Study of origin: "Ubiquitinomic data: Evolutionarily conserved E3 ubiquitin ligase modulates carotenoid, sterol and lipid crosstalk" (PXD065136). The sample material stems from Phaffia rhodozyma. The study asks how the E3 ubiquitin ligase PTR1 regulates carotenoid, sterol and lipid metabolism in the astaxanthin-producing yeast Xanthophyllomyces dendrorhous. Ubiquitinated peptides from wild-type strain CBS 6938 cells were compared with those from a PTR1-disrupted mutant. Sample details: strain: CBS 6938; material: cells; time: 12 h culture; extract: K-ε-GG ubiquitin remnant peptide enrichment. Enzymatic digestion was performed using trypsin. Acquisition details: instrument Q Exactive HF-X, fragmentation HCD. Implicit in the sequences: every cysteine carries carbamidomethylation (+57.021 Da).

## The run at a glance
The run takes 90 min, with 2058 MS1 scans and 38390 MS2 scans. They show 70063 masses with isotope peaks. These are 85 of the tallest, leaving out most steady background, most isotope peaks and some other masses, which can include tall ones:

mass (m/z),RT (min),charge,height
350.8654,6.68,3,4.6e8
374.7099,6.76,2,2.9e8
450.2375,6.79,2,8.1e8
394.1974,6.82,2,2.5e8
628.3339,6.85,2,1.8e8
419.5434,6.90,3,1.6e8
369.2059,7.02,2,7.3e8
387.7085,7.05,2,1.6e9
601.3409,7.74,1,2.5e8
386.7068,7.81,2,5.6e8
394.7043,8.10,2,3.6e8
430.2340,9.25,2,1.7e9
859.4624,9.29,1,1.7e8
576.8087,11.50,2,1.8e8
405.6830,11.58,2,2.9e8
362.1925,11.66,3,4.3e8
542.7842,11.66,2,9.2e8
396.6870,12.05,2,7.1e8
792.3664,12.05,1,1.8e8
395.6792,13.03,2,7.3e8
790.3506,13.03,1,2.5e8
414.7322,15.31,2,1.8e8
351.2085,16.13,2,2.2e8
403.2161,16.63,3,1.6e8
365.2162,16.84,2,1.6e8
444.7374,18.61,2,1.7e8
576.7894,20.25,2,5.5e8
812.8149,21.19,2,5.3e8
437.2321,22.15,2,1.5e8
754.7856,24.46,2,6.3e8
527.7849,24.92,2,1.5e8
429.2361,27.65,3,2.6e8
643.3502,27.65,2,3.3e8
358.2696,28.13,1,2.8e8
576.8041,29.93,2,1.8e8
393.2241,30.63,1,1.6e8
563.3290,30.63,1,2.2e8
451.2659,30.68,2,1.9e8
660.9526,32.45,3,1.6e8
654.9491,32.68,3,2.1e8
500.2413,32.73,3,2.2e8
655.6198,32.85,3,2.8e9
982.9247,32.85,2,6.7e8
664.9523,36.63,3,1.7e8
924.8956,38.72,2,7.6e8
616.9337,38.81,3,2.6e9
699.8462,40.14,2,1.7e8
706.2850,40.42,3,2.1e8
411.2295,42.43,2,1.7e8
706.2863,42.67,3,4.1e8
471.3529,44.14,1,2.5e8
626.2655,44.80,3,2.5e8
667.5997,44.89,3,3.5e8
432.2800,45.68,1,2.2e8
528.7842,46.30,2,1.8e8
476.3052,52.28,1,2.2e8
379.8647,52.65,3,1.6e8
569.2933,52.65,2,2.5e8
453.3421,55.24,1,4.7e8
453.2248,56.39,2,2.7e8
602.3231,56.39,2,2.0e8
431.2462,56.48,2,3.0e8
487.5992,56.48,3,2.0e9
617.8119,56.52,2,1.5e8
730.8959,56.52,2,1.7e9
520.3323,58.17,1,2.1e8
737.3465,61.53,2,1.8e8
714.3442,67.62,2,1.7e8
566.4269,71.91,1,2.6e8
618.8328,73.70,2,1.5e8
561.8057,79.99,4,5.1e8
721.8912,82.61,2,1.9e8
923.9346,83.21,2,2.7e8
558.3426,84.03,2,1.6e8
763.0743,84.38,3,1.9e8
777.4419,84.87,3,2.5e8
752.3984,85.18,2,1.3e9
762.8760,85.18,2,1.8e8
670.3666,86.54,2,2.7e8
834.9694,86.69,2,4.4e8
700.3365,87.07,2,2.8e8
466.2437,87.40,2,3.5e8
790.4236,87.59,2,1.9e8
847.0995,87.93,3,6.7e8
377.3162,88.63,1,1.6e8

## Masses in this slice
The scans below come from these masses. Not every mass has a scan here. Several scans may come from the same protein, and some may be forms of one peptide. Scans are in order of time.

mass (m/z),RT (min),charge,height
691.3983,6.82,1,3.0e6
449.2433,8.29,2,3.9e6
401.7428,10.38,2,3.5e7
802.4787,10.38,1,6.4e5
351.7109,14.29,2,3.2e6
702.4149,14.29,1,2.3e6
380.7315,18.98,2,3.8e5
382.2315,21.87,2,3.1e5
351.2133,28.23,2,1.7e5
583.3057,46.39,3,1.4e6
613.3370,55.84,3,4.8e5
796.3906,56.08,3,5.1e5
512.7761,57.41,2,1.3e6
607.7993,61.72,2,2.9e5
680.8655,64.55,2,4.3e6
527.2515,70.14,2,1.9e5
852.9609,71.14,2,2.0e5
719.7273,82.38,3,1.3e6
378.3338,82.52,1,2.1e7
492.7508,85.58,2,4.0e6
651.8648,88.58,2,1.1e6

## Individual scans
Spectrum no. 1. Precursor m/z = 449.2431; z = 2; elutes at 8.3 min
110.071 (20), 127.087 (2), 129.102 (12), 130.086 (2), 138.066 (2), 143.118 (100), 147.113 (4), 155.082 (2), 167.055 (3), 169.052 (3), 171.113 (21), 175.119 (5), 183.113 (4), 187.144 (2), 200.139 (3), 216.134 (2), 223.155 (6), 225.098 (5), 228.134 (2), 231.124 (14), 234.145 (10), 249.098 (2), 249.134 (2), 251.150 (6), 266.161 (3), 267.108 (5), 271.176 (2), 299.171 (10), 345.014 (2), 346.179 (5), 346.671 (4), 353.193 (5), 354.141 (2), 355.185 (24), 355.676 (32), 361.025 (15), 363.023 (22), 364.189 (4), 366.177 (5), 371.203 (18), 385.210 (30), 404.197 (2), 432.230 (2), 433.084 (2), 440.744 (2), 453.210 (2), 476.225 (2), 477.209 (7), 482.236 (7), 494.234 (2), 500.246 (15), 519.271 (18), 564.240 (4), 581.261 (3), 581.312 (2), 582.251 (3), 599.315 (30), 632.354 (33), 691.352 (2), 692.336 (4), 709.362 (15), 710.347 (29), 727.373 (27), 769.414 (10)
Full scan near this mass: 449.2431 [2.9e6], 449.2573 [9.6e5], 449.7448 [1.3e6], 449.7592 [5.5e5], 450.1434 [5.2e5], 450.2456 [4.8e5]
Assignments: 110.071: immonium H; 129.102: y(1)-H2O; 130.086: y(1)-NH3; 143.118: a(2); 147.113: y(1); 171.113: b(2); 200.139: internal QV-CO; 216.134: y(2)-H2O; 225.098: internal HS; 228.134: internal QV; 234.145: y(2); 249.098: internal EH-H2O; 267.108: internal EH; 271.176: a(3); 299.171: b(3); 353.193: y(3)-H2O; 354.141: internal EHS; 355.185: y(6)-H2O++; 355.676: y(6)-NH3++; 364.189: y(6)++; 366.177: internal VEH; 371.203: y(3); 453.210: internal VEHS; 482.236: y(4)-H2O; 494.234: internal QVEH; 500.246: y(4); 599.315: y(5); 709.362: y(6)-H2O; 710.347: y(6)-NH3; 727.373: y(6)
Hits:
  GIQVEHSK: 99%

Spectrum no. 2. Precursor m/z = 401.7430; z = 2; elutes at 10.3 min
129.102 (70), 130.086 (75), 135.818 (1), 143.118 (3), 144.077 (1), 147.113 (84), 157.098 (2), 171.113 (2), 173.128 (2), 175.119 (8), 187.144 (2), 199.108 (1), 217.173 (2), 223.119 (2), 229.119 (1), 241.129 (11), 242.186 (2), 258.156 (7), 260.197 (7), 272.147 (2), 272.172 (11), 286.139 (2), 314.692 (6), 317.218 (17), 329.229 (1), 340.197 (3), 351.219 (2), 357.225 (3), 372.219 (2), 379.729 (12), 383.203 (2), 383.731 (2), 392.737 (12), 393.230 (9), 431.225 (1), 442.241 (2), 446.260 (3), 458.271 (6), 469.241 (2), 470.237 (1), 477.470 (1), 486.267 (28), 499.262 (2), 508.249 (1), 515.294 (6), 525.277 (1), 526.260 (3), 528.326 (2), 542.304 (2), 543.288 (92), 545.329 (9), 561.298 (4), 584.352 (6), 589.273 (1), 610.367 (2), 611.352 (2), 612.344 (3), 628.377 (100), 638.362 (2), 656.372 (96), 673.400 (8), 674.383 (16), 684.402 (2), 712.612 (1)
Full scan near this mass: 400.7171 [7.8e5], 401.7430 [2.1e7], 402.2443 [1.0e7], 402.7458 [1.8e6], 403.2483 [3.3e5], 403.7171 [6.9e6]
Assignments: 129.102: y(1)-H2O; 130.086: y(1)-NH3; 143.118: internal GL-CO; 147.113: y(1); 171.113: internal GL; 229.119: internal VE; 241.129: b(2)-NH3; 242.186: y(2)-H2O; 258.156: b(2); 260.197: y(2); 272.147: b(5)++; 286.139: internal VEG; 317.218: y(3); 329.229: a(3); 340.197: b(3)-NH3; 351.219: y(6)++; 357.225: b(3); 392.737: parent-H2O++; 393.230: parent-NH3++; 442.241: internal RVEG; 446.260: y(4); 458.271: a(4); 469.241: b(4)-NH3; 486.267: b(4); 515.294: a(5); 525.277: b(5)-H2O; 526.260: b(5)-NH3; 543.288: b(5); 545.329: y(5); 628.377: a(6); 638.362: b(6)-H2O; 656.372: b(6); 684.402: y(6)-NH3
Hits:
  TRVEGLK: 99%

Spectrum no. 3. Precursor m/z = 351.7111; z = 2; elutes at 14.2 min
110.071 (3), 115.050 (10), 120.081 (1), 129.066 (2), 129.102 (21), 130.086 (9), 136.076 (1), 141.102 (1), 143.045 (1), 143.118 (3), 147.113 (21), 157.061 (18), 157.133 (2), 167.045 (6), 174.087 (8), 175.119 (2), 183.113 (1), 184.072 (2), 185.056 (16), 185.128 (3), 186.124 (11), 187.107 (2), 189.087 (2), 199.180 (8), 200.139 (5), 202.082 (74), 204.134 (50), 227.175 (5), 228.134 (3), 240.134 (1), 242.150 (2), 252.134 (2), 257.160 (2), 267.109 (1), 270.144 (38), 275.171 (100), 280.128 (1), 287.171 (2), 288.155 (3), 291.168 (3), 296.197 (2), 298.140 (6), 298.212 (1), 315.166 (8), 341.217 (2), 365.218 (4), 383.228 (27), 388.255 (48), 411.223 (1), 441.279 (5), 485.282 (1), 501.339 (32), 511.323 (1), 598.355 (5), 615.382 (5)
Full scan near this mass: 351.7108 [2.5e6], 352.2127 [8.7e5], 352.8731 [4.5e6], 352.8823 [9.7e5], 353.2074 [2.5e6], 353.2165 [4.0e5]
Assignments: 129.066: internal AG; 129.102: y(1)-H2O; 130.086: y(1)-NH3; 147.113: y(1); 157.133: internal IA-CO; 174.087: a(2); 184.072: b(2)-H2O; 185.056: b(2)-NH3; 185.128: internal IA; 186.124: y(2)-H2O; 187.107: y(2)-NH3; 199.180: internal II-CO; 200.139: internal NI-CO; 202.082: b(2); 204.134: y(2); 227.175: internal II; 228.134: internal NI; 242.150: internal IAG; 257.160: y(3)-H2O; 275.171: y(3); 287.171: a(3); 298.140: b(3)-NH3; 298.212: internal IIA; 315.166: b(3); 341.217: internal NII; 388.255: y(4); 411.223: b(4)-NH3; 501.339: y(5); 598.355: y(6)-NH3; 615.382: y(6)
Hits:
  SNIIAGK: 99%

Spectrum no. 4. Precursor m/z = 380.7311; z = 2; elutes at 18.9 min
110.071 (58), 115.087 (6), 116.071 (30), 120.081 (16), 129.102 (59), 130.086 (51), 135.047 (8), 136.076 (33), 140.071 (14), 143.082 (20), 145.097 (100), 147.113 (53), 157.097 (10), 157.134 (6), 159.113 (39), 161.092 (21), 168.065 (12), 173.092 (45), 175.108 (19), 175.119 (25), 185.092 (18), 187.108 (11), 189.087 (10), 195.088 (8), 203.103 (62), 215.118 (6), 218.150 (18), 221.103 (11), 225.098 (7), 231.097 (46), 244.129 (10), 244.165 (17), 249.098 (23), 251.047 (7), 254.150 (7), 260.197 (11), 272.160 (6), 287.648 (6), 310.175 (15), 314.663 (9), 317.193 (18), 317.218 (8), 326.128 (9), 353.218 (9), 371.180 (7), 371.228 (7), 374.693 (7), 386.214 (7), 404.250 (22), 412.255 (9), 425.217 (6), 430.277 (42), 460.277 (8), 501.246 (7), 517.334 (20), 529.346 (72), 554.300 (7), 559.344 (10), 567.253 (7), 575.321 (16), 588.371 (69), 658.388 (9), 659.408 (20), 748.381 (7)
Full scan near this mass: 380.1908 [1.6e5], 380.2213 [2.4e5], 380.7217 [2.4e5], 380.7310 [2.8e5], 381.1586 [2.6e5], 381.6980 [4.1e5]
Assignments: 129.102: y(1)-H2O; 130.086: y(1)-NH3; 145.097: a(2); 147.113: y(1); 173.092: b(2); 218.150: y(2); 244.129: b(3); 254.150: internal ALS-H2O; 272.160: internal ALS; 317.218: y(3); 371.228: internal ALSV; 404.250: y(4); 517.334: y(5); 588.371: y(6); 659.408: y(7)
Hits:
  TAALSVAK: 99%

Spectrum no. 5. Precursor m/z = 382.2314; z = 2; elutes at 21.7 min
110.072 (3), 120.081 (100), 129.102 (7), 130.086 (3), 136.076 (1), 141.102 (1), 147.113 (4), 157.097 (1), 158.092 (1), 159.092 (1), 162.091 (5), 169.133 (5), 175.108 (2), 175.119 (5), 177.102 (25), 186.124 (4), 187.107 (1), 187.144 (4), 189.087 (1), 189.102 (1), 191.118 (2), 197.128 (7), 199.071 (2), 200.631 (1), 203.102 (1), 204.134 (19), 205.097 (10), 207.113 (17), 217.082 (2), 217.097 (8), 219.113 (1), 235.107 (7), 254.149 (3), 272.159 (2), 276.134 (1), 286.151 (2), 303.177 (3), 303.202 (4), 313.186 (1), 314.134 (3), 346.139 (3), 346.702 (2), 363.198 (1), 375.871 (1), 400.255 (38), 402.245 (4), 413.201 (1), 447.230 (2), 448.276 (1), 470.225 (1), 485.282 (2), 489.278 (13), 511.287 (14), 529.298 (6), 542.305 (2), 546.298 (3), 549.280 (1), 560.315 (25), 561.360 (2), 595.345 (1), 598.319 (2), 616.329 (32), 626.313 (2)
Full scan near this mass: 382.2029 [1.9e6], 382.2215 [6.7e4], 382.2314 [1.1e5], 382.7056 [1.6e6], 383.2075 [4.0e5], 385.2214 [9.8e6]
Assignments: 129.102: y(1)-H2O; 130.086: y(1)-NH3; 147.113: y(1); 175.108: a(2); 203.102: b(2); 448.276: y(4); 561.360: y(5)
Hits:
  TTLSTIK: 90%
Another precursor seems to contribute: FSEPVGK (2+), giving 204.134: y(2); 235.107: b(2); 303.202: y(3); 400.255: y(4); 529.298: y(5); 616.329: y(6)

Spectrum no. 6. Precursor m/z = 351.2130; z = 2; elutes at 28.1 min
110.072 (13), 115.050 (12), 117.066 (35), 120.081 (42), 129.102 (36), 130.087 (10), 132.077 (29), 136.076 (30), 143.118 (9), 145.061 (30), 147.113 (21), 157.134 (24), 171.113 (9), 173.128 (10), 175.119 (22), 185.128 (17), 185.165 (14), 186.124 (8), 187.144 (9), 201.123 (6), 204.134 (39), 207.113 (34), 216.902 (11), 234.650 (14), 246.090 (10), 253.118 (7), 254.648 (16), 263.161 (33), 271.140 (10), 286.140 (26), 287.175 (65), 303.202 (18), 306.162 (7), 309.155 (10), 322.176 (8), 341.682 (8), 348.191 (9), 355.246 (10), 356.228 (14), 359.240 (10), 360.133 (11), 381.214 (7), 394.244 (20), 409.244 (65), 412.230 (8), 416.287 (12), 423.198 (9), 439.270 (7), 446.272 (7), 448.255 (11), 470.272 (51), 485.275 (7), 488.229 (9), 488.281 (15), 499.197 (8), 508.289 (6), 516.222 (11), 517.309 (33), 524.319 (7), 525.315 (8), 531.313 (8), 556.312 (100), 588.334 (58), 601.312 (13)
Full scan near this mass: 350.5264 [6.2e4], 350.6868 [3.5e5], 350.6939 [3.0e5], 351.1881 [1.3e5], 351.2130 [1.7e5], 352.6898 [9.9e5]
Assignments: 129.102: y(1)-H2O; 130.087: y(1)-NH3; 143.118: a(2); 147.113: y(1); 171.113: b(2); 186.124: y(2)-H2O; 204.134: y(2); 286.140: b(3); 303.202: y(3); 381.214: b(4)-H2O; 416.287: y(4); 531.313: y(5); 588.334: y(6)
Hits:
  LGDLVGK: 99%

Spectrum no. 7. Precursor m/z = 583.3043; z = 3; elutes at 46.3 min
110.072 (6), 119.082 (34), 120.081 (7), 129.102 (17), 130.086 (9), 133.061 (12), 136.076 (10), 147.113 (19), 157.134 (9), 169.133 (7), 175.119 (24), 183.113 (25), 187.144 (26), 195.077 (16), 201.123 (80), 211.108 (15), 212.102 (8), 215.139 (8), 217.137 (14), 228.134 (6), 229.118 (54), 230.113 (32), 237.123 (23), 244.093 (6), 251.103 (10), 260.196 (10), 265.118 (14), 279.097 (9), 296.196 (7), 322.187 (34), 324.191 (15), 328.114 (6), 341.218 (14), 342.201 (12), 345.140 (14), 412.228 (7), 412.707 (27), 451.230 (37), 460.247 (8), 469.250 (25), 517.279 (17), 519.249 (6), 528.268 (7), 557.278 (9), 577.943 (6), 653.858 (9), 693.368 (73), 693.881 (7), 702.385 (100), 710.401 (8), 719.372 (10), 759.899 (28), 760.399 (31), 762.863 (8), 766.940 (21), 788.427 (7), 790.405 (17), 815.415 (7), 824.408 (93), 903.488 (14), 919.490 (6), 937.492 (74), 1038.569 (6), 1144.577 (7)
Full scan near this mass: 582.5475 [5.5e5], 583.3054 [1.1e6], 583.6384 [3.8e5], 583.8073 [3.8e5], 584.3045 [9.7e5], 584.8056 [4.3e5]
Assignments: 120.081: immonium F; 129.102: y(1)-H2O; 130.086: y(1)-NH3; 147.113: y(1); 201.123: y(4)-NH3++; 212.102: b(2)-H2O; 230.113: b(2); 260.196: y(2); 328.114: b(3)-NH3; 345.140: b(3); 653.858: y(12)++; 702.385: y(13)++; 759.899: y(14)++; 760.399: y(14)++ iso1; 815.415: y(15)-NH3++
Hits:
  TQDPTTRPSFQASALK: 90%

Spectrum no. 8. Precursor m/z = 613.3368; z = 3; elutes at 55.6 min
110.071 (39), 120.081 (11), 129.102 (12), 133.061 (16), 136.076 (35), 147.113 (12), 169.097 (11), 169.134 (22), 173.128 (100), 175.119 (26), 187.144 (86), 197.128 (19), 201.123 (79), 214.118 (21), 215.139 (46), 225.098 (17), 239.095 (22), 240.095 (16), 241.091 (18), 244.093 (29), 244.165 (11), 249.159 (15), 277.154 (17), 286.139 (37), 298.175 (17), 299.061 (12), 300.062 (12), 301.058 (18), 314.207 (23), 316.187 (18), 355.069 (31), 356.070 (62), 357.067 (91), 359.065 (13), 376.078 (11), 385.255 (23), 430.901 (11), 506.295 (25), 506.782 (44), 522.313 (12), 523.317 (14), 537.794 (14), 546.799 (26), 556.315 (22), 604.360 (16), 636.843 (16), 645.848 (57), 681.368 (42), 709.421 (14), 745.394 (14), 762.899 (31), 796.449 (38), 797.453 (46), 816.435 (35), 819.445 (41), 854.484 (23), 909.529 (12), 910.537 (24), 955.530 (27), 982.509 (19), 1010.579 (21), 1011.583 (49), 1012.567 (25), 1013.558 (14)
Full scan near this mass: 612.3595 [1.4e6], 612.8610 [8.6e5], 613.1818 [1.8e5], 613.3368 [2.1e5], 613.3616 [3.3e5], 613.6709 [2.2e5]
Assignments: 110.071: immonium H; 136.076: immonium Y; 173.128: a(2); 175.119: y(1); 201.123: b(2); 314.207: b(3); 537.794: y(10)-H2O++; 546.799: y(10)++; 636.843: y(12)-H2O++; 645.848: y(12)++; 681.368: y(13)++; 762.899: y(14)++; 819.445: y(15)++; 854.484: y(8); 955.530: y(9)
Hits:
  SLLYAPTHTSATVHLAR: 99%

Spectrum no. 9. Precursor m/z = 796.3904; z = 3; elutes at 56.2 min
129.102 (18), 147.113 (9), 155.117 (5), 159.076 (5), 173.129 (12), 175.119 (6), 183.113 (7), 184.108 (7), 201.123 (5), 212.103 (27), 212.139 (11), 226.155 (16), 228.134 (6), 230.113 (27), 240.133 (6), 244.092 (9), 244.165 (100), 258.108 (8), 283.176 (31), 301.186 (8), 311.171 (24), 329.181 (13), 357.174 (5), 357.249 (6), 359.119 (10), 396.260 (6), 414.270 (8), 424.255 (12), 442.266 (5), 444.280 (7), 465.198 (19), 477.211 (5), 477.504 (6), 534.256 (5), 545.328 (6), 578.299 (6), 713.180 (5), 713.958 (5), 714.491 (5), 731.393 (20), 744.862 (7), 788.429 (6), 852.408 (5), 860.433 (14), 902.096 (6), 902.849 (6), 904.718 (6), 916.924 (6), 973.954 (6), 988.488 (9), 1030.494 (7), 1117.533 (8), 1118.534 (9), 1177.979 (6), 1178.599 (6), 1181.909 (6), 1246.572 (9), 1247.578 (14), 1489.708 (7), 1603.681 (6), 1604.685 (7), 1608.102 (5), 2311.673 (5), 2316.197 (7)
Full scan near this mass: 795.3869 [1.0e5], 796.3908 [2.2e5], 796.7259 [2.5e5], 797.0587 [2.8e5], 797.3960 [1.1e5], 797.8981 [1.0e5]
Assignments: 129.102: y(1)-H2O; 147.113: y(1); 159.076: internal GT; 173.129: internal TV-CO; 183.113: internal TV-H2O; 201.123: internal TV; 212.103: b(3)-H2O; 226.155: y(2)-H2O; 228.134: internal LN; 230.113: b(3); 244.092: internal NE; 244.165: y(2); 258.108: internal EQ; 301.186: a(4); 311.171: b(4)-H2O; 329.181: b(4); 357.174: internal LNE; 357.249: y(3); 359.119: internal NED; 414.270: a(5); 424.255: b(5)-H2O; 442.266: b(5); 444.280: y(4); 545.328: y(5); 731.393: y(7); 744.862: y(12)++; 860.433: y(8); 988.488: y(9); 1117.533: y(10); 1118.534: y(10) iso1; 1246.572: y(11)
Hits:
  AGTVLNEDVK(+114.04)EEQEGETSIPK: 99%

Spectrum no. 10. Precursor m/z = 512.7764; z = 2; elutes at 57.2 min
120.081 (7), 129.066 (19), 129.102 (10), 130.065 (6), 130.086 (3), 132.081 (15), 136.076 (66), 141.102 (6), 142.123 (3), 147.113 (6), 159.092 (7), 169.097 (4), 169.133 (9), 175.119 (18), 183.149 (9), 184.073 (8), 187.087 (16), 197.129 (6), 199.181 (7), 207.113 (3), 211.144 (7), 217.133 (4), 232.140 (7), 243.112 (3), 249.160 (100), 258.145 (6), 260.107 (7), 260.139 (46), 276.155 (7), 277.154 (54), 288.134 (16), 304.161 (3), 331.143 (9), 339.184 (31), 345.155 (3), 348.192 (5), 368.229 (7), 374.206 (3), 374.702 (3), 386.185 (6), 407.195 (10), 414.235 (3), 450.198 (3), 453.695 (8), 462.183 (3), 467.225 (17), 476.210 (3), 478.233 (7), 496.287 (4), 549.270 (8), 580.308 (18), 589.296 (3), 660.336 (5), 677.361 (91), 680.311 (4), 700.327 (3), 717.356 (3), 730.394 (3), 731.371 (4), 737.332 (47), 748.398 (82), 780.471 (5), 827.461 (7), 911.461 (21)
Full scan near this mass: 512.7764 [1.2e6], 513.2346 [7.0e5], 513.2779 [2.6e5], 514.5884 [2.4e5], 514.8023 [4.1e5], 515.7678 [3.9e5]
Assignments: 136.076: immonium Y; 141.102: internal AP-CO; 169.097: internal AP; 175.119: y(1); 183.149: internal PL-CO; 211.144: internal PL; 249.160: a(2); 277.154: b(2); 304.161: y(2); 339.184: y(5)++; 348.192: b(3); 374.206: internal PLY; 374.702: y(6)++; 450.198: y(3)-NH3; 467.225: y(3); 580.308: y(4); 660.336: y(5)-NH3; 677.361: y(5); 730.394: y(6)-H2O; 731.371: y(6)-NH3; 748.398: y(6); 911.461: y(7)
Hits:
  LYAPLYER: 99%
Another precursor seems to contribute: TWGMAAMEK (2+), giving 147.113: y(1); 276.155: y(2); 288.134: b(2); 345.155: b(3); 407.195: y(3); 478.233: y(4); 549.270: y(5); 680.311: y(6); 737.332: y(7)

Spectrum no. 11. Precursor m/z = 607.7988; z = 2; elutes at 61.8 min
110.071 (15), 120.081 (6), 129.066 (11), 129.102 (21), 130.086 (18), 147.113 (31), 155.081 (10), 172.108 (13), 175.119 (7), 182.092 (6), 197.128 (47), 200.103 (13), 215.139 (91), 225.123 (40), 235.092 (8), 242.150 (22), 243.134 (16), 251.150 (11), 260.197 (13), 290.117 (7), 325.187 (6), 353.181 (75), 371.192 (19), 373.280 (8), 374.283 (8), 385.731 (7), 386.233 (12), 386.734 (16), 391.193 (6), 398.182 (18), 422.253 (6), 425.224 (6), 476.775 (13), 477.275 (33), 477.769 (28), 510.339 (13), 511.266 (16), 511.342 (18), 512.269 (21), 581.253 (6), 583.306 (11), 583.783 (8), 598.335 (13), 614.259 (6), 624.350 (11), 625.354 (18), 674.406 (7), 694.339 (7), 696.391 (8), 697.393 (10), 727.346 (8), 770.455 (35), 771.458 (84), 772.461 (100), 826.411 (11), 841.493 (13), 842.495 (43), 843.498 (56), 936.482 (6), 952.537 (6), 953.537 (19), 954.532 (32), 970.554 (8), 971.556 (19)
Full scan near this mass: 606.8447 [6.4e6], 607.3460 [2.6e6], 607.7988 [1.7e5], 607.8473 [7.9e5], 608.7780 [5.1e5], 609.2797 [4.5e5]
Assignments: 129.102: y(1)-H2O; 130.086: y(1)-NH3; 147.113: y(1); 290.117: b(3); 614.259: y(5); 727.346: y(6); 826.411: y(7)
Hits:
  TGMVVLSYGCK: 90%
Another precursor seems to contribute: ELQAPYHLLK (2+), giving 243.134: b(2); 260.197: y(2); 371.192: b(3); 373.280: y(3); 510.339: y(4); 770.455: y(6); 841.493: y(7)

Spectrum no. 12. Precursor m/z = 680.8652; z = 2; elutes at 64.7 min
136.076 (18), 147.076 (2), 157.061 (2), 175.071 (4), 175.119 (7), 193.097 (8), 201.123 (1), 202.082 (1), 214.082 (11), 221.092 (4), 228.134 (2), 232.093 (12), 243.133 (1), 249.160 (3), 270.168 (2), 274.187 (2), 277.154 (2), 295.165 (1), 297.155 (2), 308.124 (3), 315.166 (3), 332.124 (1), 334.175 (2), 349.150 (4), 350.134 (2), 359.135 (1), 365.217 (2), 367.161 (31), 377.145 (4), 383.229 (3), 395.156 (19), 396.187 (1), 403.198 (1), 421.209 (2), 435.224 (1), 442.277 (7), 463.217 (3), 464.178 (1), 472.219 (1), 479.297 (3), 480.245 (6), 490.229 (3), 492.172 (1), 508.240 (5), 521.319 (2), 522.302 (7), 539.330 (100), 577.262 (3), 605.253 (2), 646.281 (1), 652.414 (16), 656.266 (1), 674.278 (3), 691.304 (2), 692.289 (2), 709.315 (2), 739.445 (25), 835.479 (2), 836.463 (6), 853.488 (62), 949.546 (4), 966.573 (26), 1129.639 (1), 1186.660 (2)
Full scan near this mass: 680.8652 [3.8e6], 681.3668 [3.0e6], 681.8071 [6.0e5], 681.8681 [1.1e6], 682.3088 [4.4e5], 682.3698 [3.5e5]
Assignments: 136.076: immonium Y; 147.076: a(2); 157.061: b(2)-H2O; 175.071: b(2); 175.119: y(1); 193.097: internal GY-CO; 201.123: internal SL; 202.082: internal NS; 214.082: b(3)-H2O; 221.092: internal GY; 228.134: internal IN; 232.093: b(3); 249.160: internal YI-CO; 274.187: y(2); 277.154: internal YI; 297.155: internal INS-H2O; 308.124: internal SGY; 315.166: internal INS; 334.175: internal GYI; 365.217: internal PPAV; 367.161: a(4); 377.145: b(4)-H2O; 395.156: b(4); 421.209: internal SGYI; 442.277: y(4); 480.245: a(5); 490.229: b(5)-H2O; 508.240: b(5); 522.302: y(5)-NH3; 539.330: y(5); 605.253: b(6)-NH3; 652.414: y(6); 691.304: b(7)-H2O; 692.289: b(7)-NH3; 709.315: b(7); 739.445: y(7); 835.479: y(8)-H2O; 836.463: y(8)-NH3; 853.488: y(8); 949.546: y(9)-NH3; 966.573: y(9); 1129.639: y(10); 1186.660: y(11)
Hits:
  SSGYINSLPPAVR: 99%

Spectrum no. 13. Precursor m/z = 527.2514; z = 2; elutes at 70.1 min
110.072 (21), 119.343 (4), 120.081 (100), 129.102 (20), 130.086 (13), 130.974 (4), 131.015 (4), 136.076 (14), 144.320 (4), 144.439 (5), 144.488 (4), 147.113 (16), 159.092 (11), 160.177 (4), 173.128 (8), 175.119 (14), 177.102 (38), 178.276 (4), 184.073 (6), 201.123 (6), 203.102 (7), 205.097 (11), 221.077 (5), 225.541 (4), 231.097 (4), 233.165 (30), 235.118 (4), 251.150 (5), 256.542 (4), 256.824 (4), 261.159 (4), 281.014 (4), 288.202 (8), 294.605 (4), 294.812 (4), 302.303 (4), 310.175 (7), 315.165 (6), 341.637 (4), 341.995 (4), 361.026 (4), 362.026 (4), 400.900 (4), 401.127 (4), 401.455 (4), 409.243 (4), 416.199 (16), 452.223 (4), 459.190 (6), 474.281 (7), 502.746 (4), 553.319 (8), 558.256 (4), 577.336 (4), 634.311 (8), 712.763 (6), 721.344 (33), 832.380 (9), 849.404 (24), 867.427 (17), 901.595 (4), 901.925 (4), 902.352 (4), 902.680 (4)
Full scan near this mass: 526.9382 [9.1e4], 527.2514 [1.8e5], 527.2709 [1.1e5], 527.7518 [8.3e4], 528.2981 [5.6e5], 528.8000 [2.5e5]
Assignments: 120.081: immonium F; 159.092: immonium W; 175.119: y(1); 177.102: a(2); 205.097: b(2); 288.202: y(2); 416.199: y(6)-H2O++; 474.281: y(3); 634.311: y(4); 721.344: y(5); 832.380: y(6)-NH3; 849.404: y(6)
Hits:
  GFQSCWLR: 99%

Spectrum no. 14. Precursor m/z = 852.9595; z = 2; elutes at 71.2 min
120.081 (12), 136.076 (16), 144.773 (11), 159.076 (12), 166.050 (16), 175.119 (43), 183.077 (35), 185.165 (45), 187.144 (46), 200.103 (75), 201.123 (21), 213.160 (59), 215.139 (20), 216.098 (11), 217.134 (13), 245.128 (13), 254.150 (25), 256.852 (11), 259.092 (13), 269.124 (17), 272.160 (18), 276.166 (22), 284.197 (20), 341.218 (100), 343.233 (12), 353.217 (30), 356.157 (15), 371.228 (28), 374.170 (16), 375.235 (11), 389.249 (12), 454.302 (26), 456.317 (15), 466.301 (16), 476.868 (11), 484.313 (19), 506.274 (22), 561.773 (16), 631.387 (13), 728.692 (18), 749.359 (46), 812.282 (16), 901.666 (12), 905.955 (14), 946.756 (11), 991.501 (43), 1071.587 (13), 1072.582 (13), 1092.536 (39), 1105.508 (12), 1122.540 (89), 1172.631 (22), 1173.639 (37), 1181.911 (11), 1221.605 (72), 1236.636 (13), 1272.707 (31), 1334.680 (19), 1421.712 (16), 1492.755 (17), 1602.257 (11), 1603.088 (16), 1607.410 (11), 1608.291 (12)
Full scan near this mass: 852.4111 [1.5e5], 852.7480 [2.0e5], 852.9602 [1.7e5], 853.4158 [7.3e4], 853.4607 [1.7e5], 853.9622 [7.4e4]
Assignments: 159.076: internal AS; 175.119: y(1); 185.165: a(2); 201.123: internal SL; 213.160: b(2); 254.150: internal LAS-H2O; 272.160: internal LAS; 276.166: y(2); 284.197: b(3); 343.233: a(4); 353.217: b(4)-H2O; 371.228: b(4); 375.235: y(3); 456.317: a(5); 466.301: b(5)-H2O; 484.313: b(5); 506.274: y(4); 561.773: y(8)++; 749.359: y(6); 991.501: y(7); 1105.508: y(8)-NH3; 1122.540: y(8); 1221.605: y(9); 1334.680: y(10); 1421.712: y(11); 1492.755: y(12)
Hits:
  VLASLVMK(+114.04)NEMVTR: 99%

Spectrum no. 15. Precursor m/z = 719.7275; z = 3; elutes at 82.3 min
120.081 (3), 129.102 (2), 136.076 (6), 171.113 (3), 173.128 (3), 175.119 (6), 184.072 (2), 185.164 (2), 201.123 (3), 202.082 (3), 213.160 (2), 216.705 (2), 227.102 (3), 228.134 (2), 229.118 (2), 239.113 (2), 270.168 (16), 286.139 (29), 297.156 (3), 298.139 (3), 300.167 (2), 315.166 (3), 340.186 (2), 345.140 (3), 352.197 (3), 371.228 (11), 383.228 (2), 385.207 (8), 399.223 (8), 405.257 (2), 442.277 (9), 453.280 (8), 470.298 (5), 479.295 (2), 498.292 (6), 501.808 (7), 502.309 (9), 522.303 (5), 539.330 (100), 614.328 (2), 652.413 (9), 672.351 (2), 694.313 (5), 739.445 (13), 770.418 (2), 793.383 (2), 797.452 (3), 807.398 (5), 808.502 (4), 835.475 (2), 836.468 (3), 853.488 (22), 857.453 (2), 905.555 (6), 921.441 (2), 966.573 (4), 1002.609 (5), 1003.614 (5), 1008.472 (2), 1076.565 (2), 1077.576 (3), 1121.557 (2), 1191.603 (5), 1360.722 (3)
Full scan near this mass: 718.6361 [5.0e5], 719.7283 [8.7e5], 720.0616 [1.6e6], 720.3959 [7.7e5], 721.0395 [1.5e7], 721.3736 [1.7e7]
Relative to scan 12, this peptide measures about 796.44 Da heavier. The peaks in common include scan 12's y(1), y(4), y(5), y(6), y(7), y(8) and y(9). Shifted by that mass: that scan's b(4) to 1191.603 (b(11) here).
Assignments: 136.076: immonium Y; 171.113: b(2); 173.128: internal SL-CO; 175.119: y(1); 184.072: internal NS-H2O; 185.164: internal LV-CO; 201.123: internal SL; 202.082: internal NS; 213.160: internal LV; 228.134: internal IN; 229.118: internal DL; 270.168: y(5)++; 286.139: b(3); 297.156: internal INS-H2O; 300.167: internal GK(+114.04); 315.166: internal INS; 371.228: a(4); 385.207: internal GDLV; 399.223: b(4); 442.277: y(4); 470.298: a(5); 498.292: b(5); 522.303: y(5)-NH3; 539.330: y(5); 652.413: y(6); 672.351: y(13)-NH3++; 739.445: y(7); 797.452: b(7); 835.475: y(8)-H2O; 836.468: y(8)-NH3; 853.488: y(8); 966.573: y(9); 1191.603: b(11); 1360.722: y(13)
Hits:
  LGDLVGK(+114.04)SSGYINSLPPAVR: 99%

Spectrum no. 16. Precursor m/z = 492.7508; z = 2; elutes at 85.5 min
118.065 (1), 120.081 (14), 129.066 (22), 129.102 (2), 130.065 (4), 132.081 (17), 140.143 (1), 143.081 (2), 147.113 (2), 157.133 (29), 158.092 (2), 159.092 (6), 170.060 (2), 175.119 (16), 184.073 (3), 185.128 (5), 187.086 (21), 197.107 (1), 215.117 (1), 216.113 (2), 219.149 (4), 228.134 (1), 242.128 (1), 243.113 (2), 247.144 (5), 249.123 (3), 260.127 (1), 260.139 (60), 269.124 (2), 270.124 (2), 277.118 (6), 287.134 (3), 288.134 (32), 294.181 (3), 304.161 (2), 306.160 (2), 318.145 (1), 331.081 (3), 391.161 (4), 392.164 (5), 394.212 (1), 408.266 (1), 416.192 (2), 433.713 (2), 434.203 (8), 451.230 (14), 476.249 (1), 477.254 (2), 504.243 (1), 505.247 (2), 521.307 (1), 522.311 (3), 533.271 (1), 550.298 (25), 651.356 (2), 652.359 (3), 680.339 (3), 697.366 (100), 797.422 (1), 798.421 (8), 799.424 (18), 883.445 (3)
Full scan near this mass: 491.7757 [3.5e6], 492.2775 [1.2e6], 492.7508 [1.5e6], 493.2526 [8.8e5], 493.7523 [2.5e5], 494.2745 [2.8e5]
Assignments: 120.081: immonium F; 158.092: y(1)-NH3; 159.092: immonium W; 175.119: y(1); 219.149: internal FV-CO; 247.144: internal FV; 249.123: internal FE-CO; 260.139: a(2); 270.124: b(2)-H2O; 277.118: internal FE; 287.134: y(2)-NH3; 288.134: b(2); 304.161: y(2); 394.212: internal FVF; 433.713: y(6)-NH3++; 434.203: y(3)-NH3; 451.230: y(3); 533.271: y(4)-NH3; 550.298: y(4); 680.339: y(5)-NH3; 697.366: y(5); 883.445: y(6)
Hits:
  TWFVFER: 99%

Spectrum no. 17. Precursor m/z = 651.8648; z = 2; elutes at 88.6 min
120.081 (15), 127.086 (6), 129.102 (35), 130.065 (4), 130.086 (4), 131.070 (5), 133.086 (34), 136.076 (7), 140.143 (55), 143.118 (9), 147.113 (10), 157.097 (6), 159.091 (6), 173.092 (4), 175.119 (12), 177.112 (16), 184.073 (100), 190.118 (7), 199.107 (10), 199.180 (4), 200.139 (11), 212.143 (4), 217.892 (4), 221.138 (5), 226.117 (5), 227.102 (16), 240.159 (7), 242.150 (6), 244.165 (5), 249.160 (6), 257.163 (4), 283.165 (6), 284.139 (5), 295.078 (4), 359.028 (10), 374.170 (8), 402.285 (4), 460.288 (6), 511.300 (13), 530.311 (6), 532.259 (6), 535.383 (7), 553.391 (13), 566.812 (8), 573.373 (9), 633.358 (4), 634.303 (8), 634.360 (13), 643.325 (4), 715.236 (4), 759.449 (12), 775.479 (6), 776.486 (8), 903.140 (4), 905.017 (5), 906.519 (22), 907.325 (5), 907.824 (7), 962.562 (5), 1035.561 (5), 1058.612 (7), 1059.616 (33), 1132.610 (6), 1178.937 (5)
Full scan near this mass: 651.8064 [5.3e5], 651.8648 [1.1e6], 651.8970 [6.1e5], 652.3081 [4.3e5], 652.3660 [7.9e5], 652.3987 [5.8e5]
Assignments: 120.081: immonium F; 143.118: a(2); 159.091: immonium W; 175.119: y(1); 460.288: y(4); 566.812: y(9)++; 573.373: y(5); 759.449: y(6); 906.519: y(7); 1035.561: y(8); 1132.610: y(9)
Hits:
  GIPEFWLTALR: 99%

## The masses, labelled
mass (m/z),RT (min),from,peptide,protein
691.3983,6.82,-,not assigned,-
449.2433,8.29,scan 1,GIQVEHSK,Nucleosome assembly protein (A0A0F7SVD0)
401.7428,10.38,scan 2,TRVEGLK,Nucleosome assembly protein (A0A0F7SVD0)
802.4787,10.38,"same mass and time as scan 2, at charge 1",TRVEGLK,Nucleosome assembly protein (A0A0F7SVD0)
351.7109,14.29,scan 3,SNIIAGK,Nucleosome assembly protein (A0A0F7SVD0)
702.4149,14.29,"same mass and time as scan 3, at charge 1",SNIIAGK,Nucleosome assembly protein (A0A0F7SVD0)
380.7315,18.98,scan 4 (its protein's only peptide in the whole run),TAALSVAK,AP complex subunit beta (A0A0F7SUV4) (rests on one peptide)
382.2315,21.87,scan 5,TTLSTIK,Mitochondrial carrier protein (A0A0F7SM60)
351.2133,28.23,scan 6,LGDLVGK,Nucleosome assembly protein (A0A0F7SVD0)
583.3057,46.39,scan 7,TQDPTTRPSFQASALK,Tetratricopeptide repeat-containing domain (A0A0F7SI76)
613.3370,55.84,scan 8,SLLYAPTHTSATVHLAR,Tetratricopeptide repeat-containing domain (A0A0F7SI76)
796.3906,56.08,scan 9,AGTVLNEDVK(+114.04)EEQEGETSIPK,Tetratricopeptide repeat-containing domain (A0A0F7SI76)
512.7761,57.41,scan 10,LYAPLYER,Nucleosome assembly protein (A0A0F7SVD0)
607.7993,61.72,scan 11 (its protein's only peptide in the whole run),TGMVVLSYGCK,Chloride channel protein (A0A0F7SJB9) (rests on one peptide)
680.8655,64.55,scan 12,SSGYINSLPPAVR,Nucleosome assembly protein (A0A0F7SVD0)
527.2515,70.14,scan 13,GFQSCWLR,Mitochondrial carrier protein (A0A0F7SM60)
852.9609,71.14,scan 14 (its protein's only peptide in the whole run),VLASLVMK(+114.04)NEMVTR,Nuclear transport receptor KAP120 (Importin beta superfamily) (A0A0F7SR56) (rests on one peptide)
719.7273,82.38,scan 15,LGDLVGK(+114.04)SSGYINSLPPAVR,Nucleosome assembly protein (A0A0F7SVD0)
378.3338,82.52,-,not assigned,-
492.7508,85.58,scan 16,TWFVFER,Tetratricopeptide repeat-containing domain (A0A0F7SI76)
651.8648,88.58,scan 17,GIPEFWLTALR,Nucleosome assembly protein (A0A0F7SVD0)

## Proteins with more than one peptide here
- Scans 1, 2, 3, 6, 10, 12, 15 and 17: 8 peptides of Nucleosome assembly protein (A0A0F7SVD0, Phaffia rhodozyma). These scans cover residues 66-100, 119-126, 128-134 and 172-182 of its 397 residues.
- Scans 5 and 13: 2 peptides of Mitochondrial carrier protein (A0A0F7SM60, Phaffia rhodozyma). These scans cover residues 168-175 and 266-272 of its 312 residues.
- Scans 7, 8, 9 and 16: 4 peptides of Tetratricopeptide repeat-containing domain (A0A0F7SI76, Phaffia rhodozyma). These scans cover residues 309-315, 602-617, 707-727 and 1113-1129 of its 1226 residues.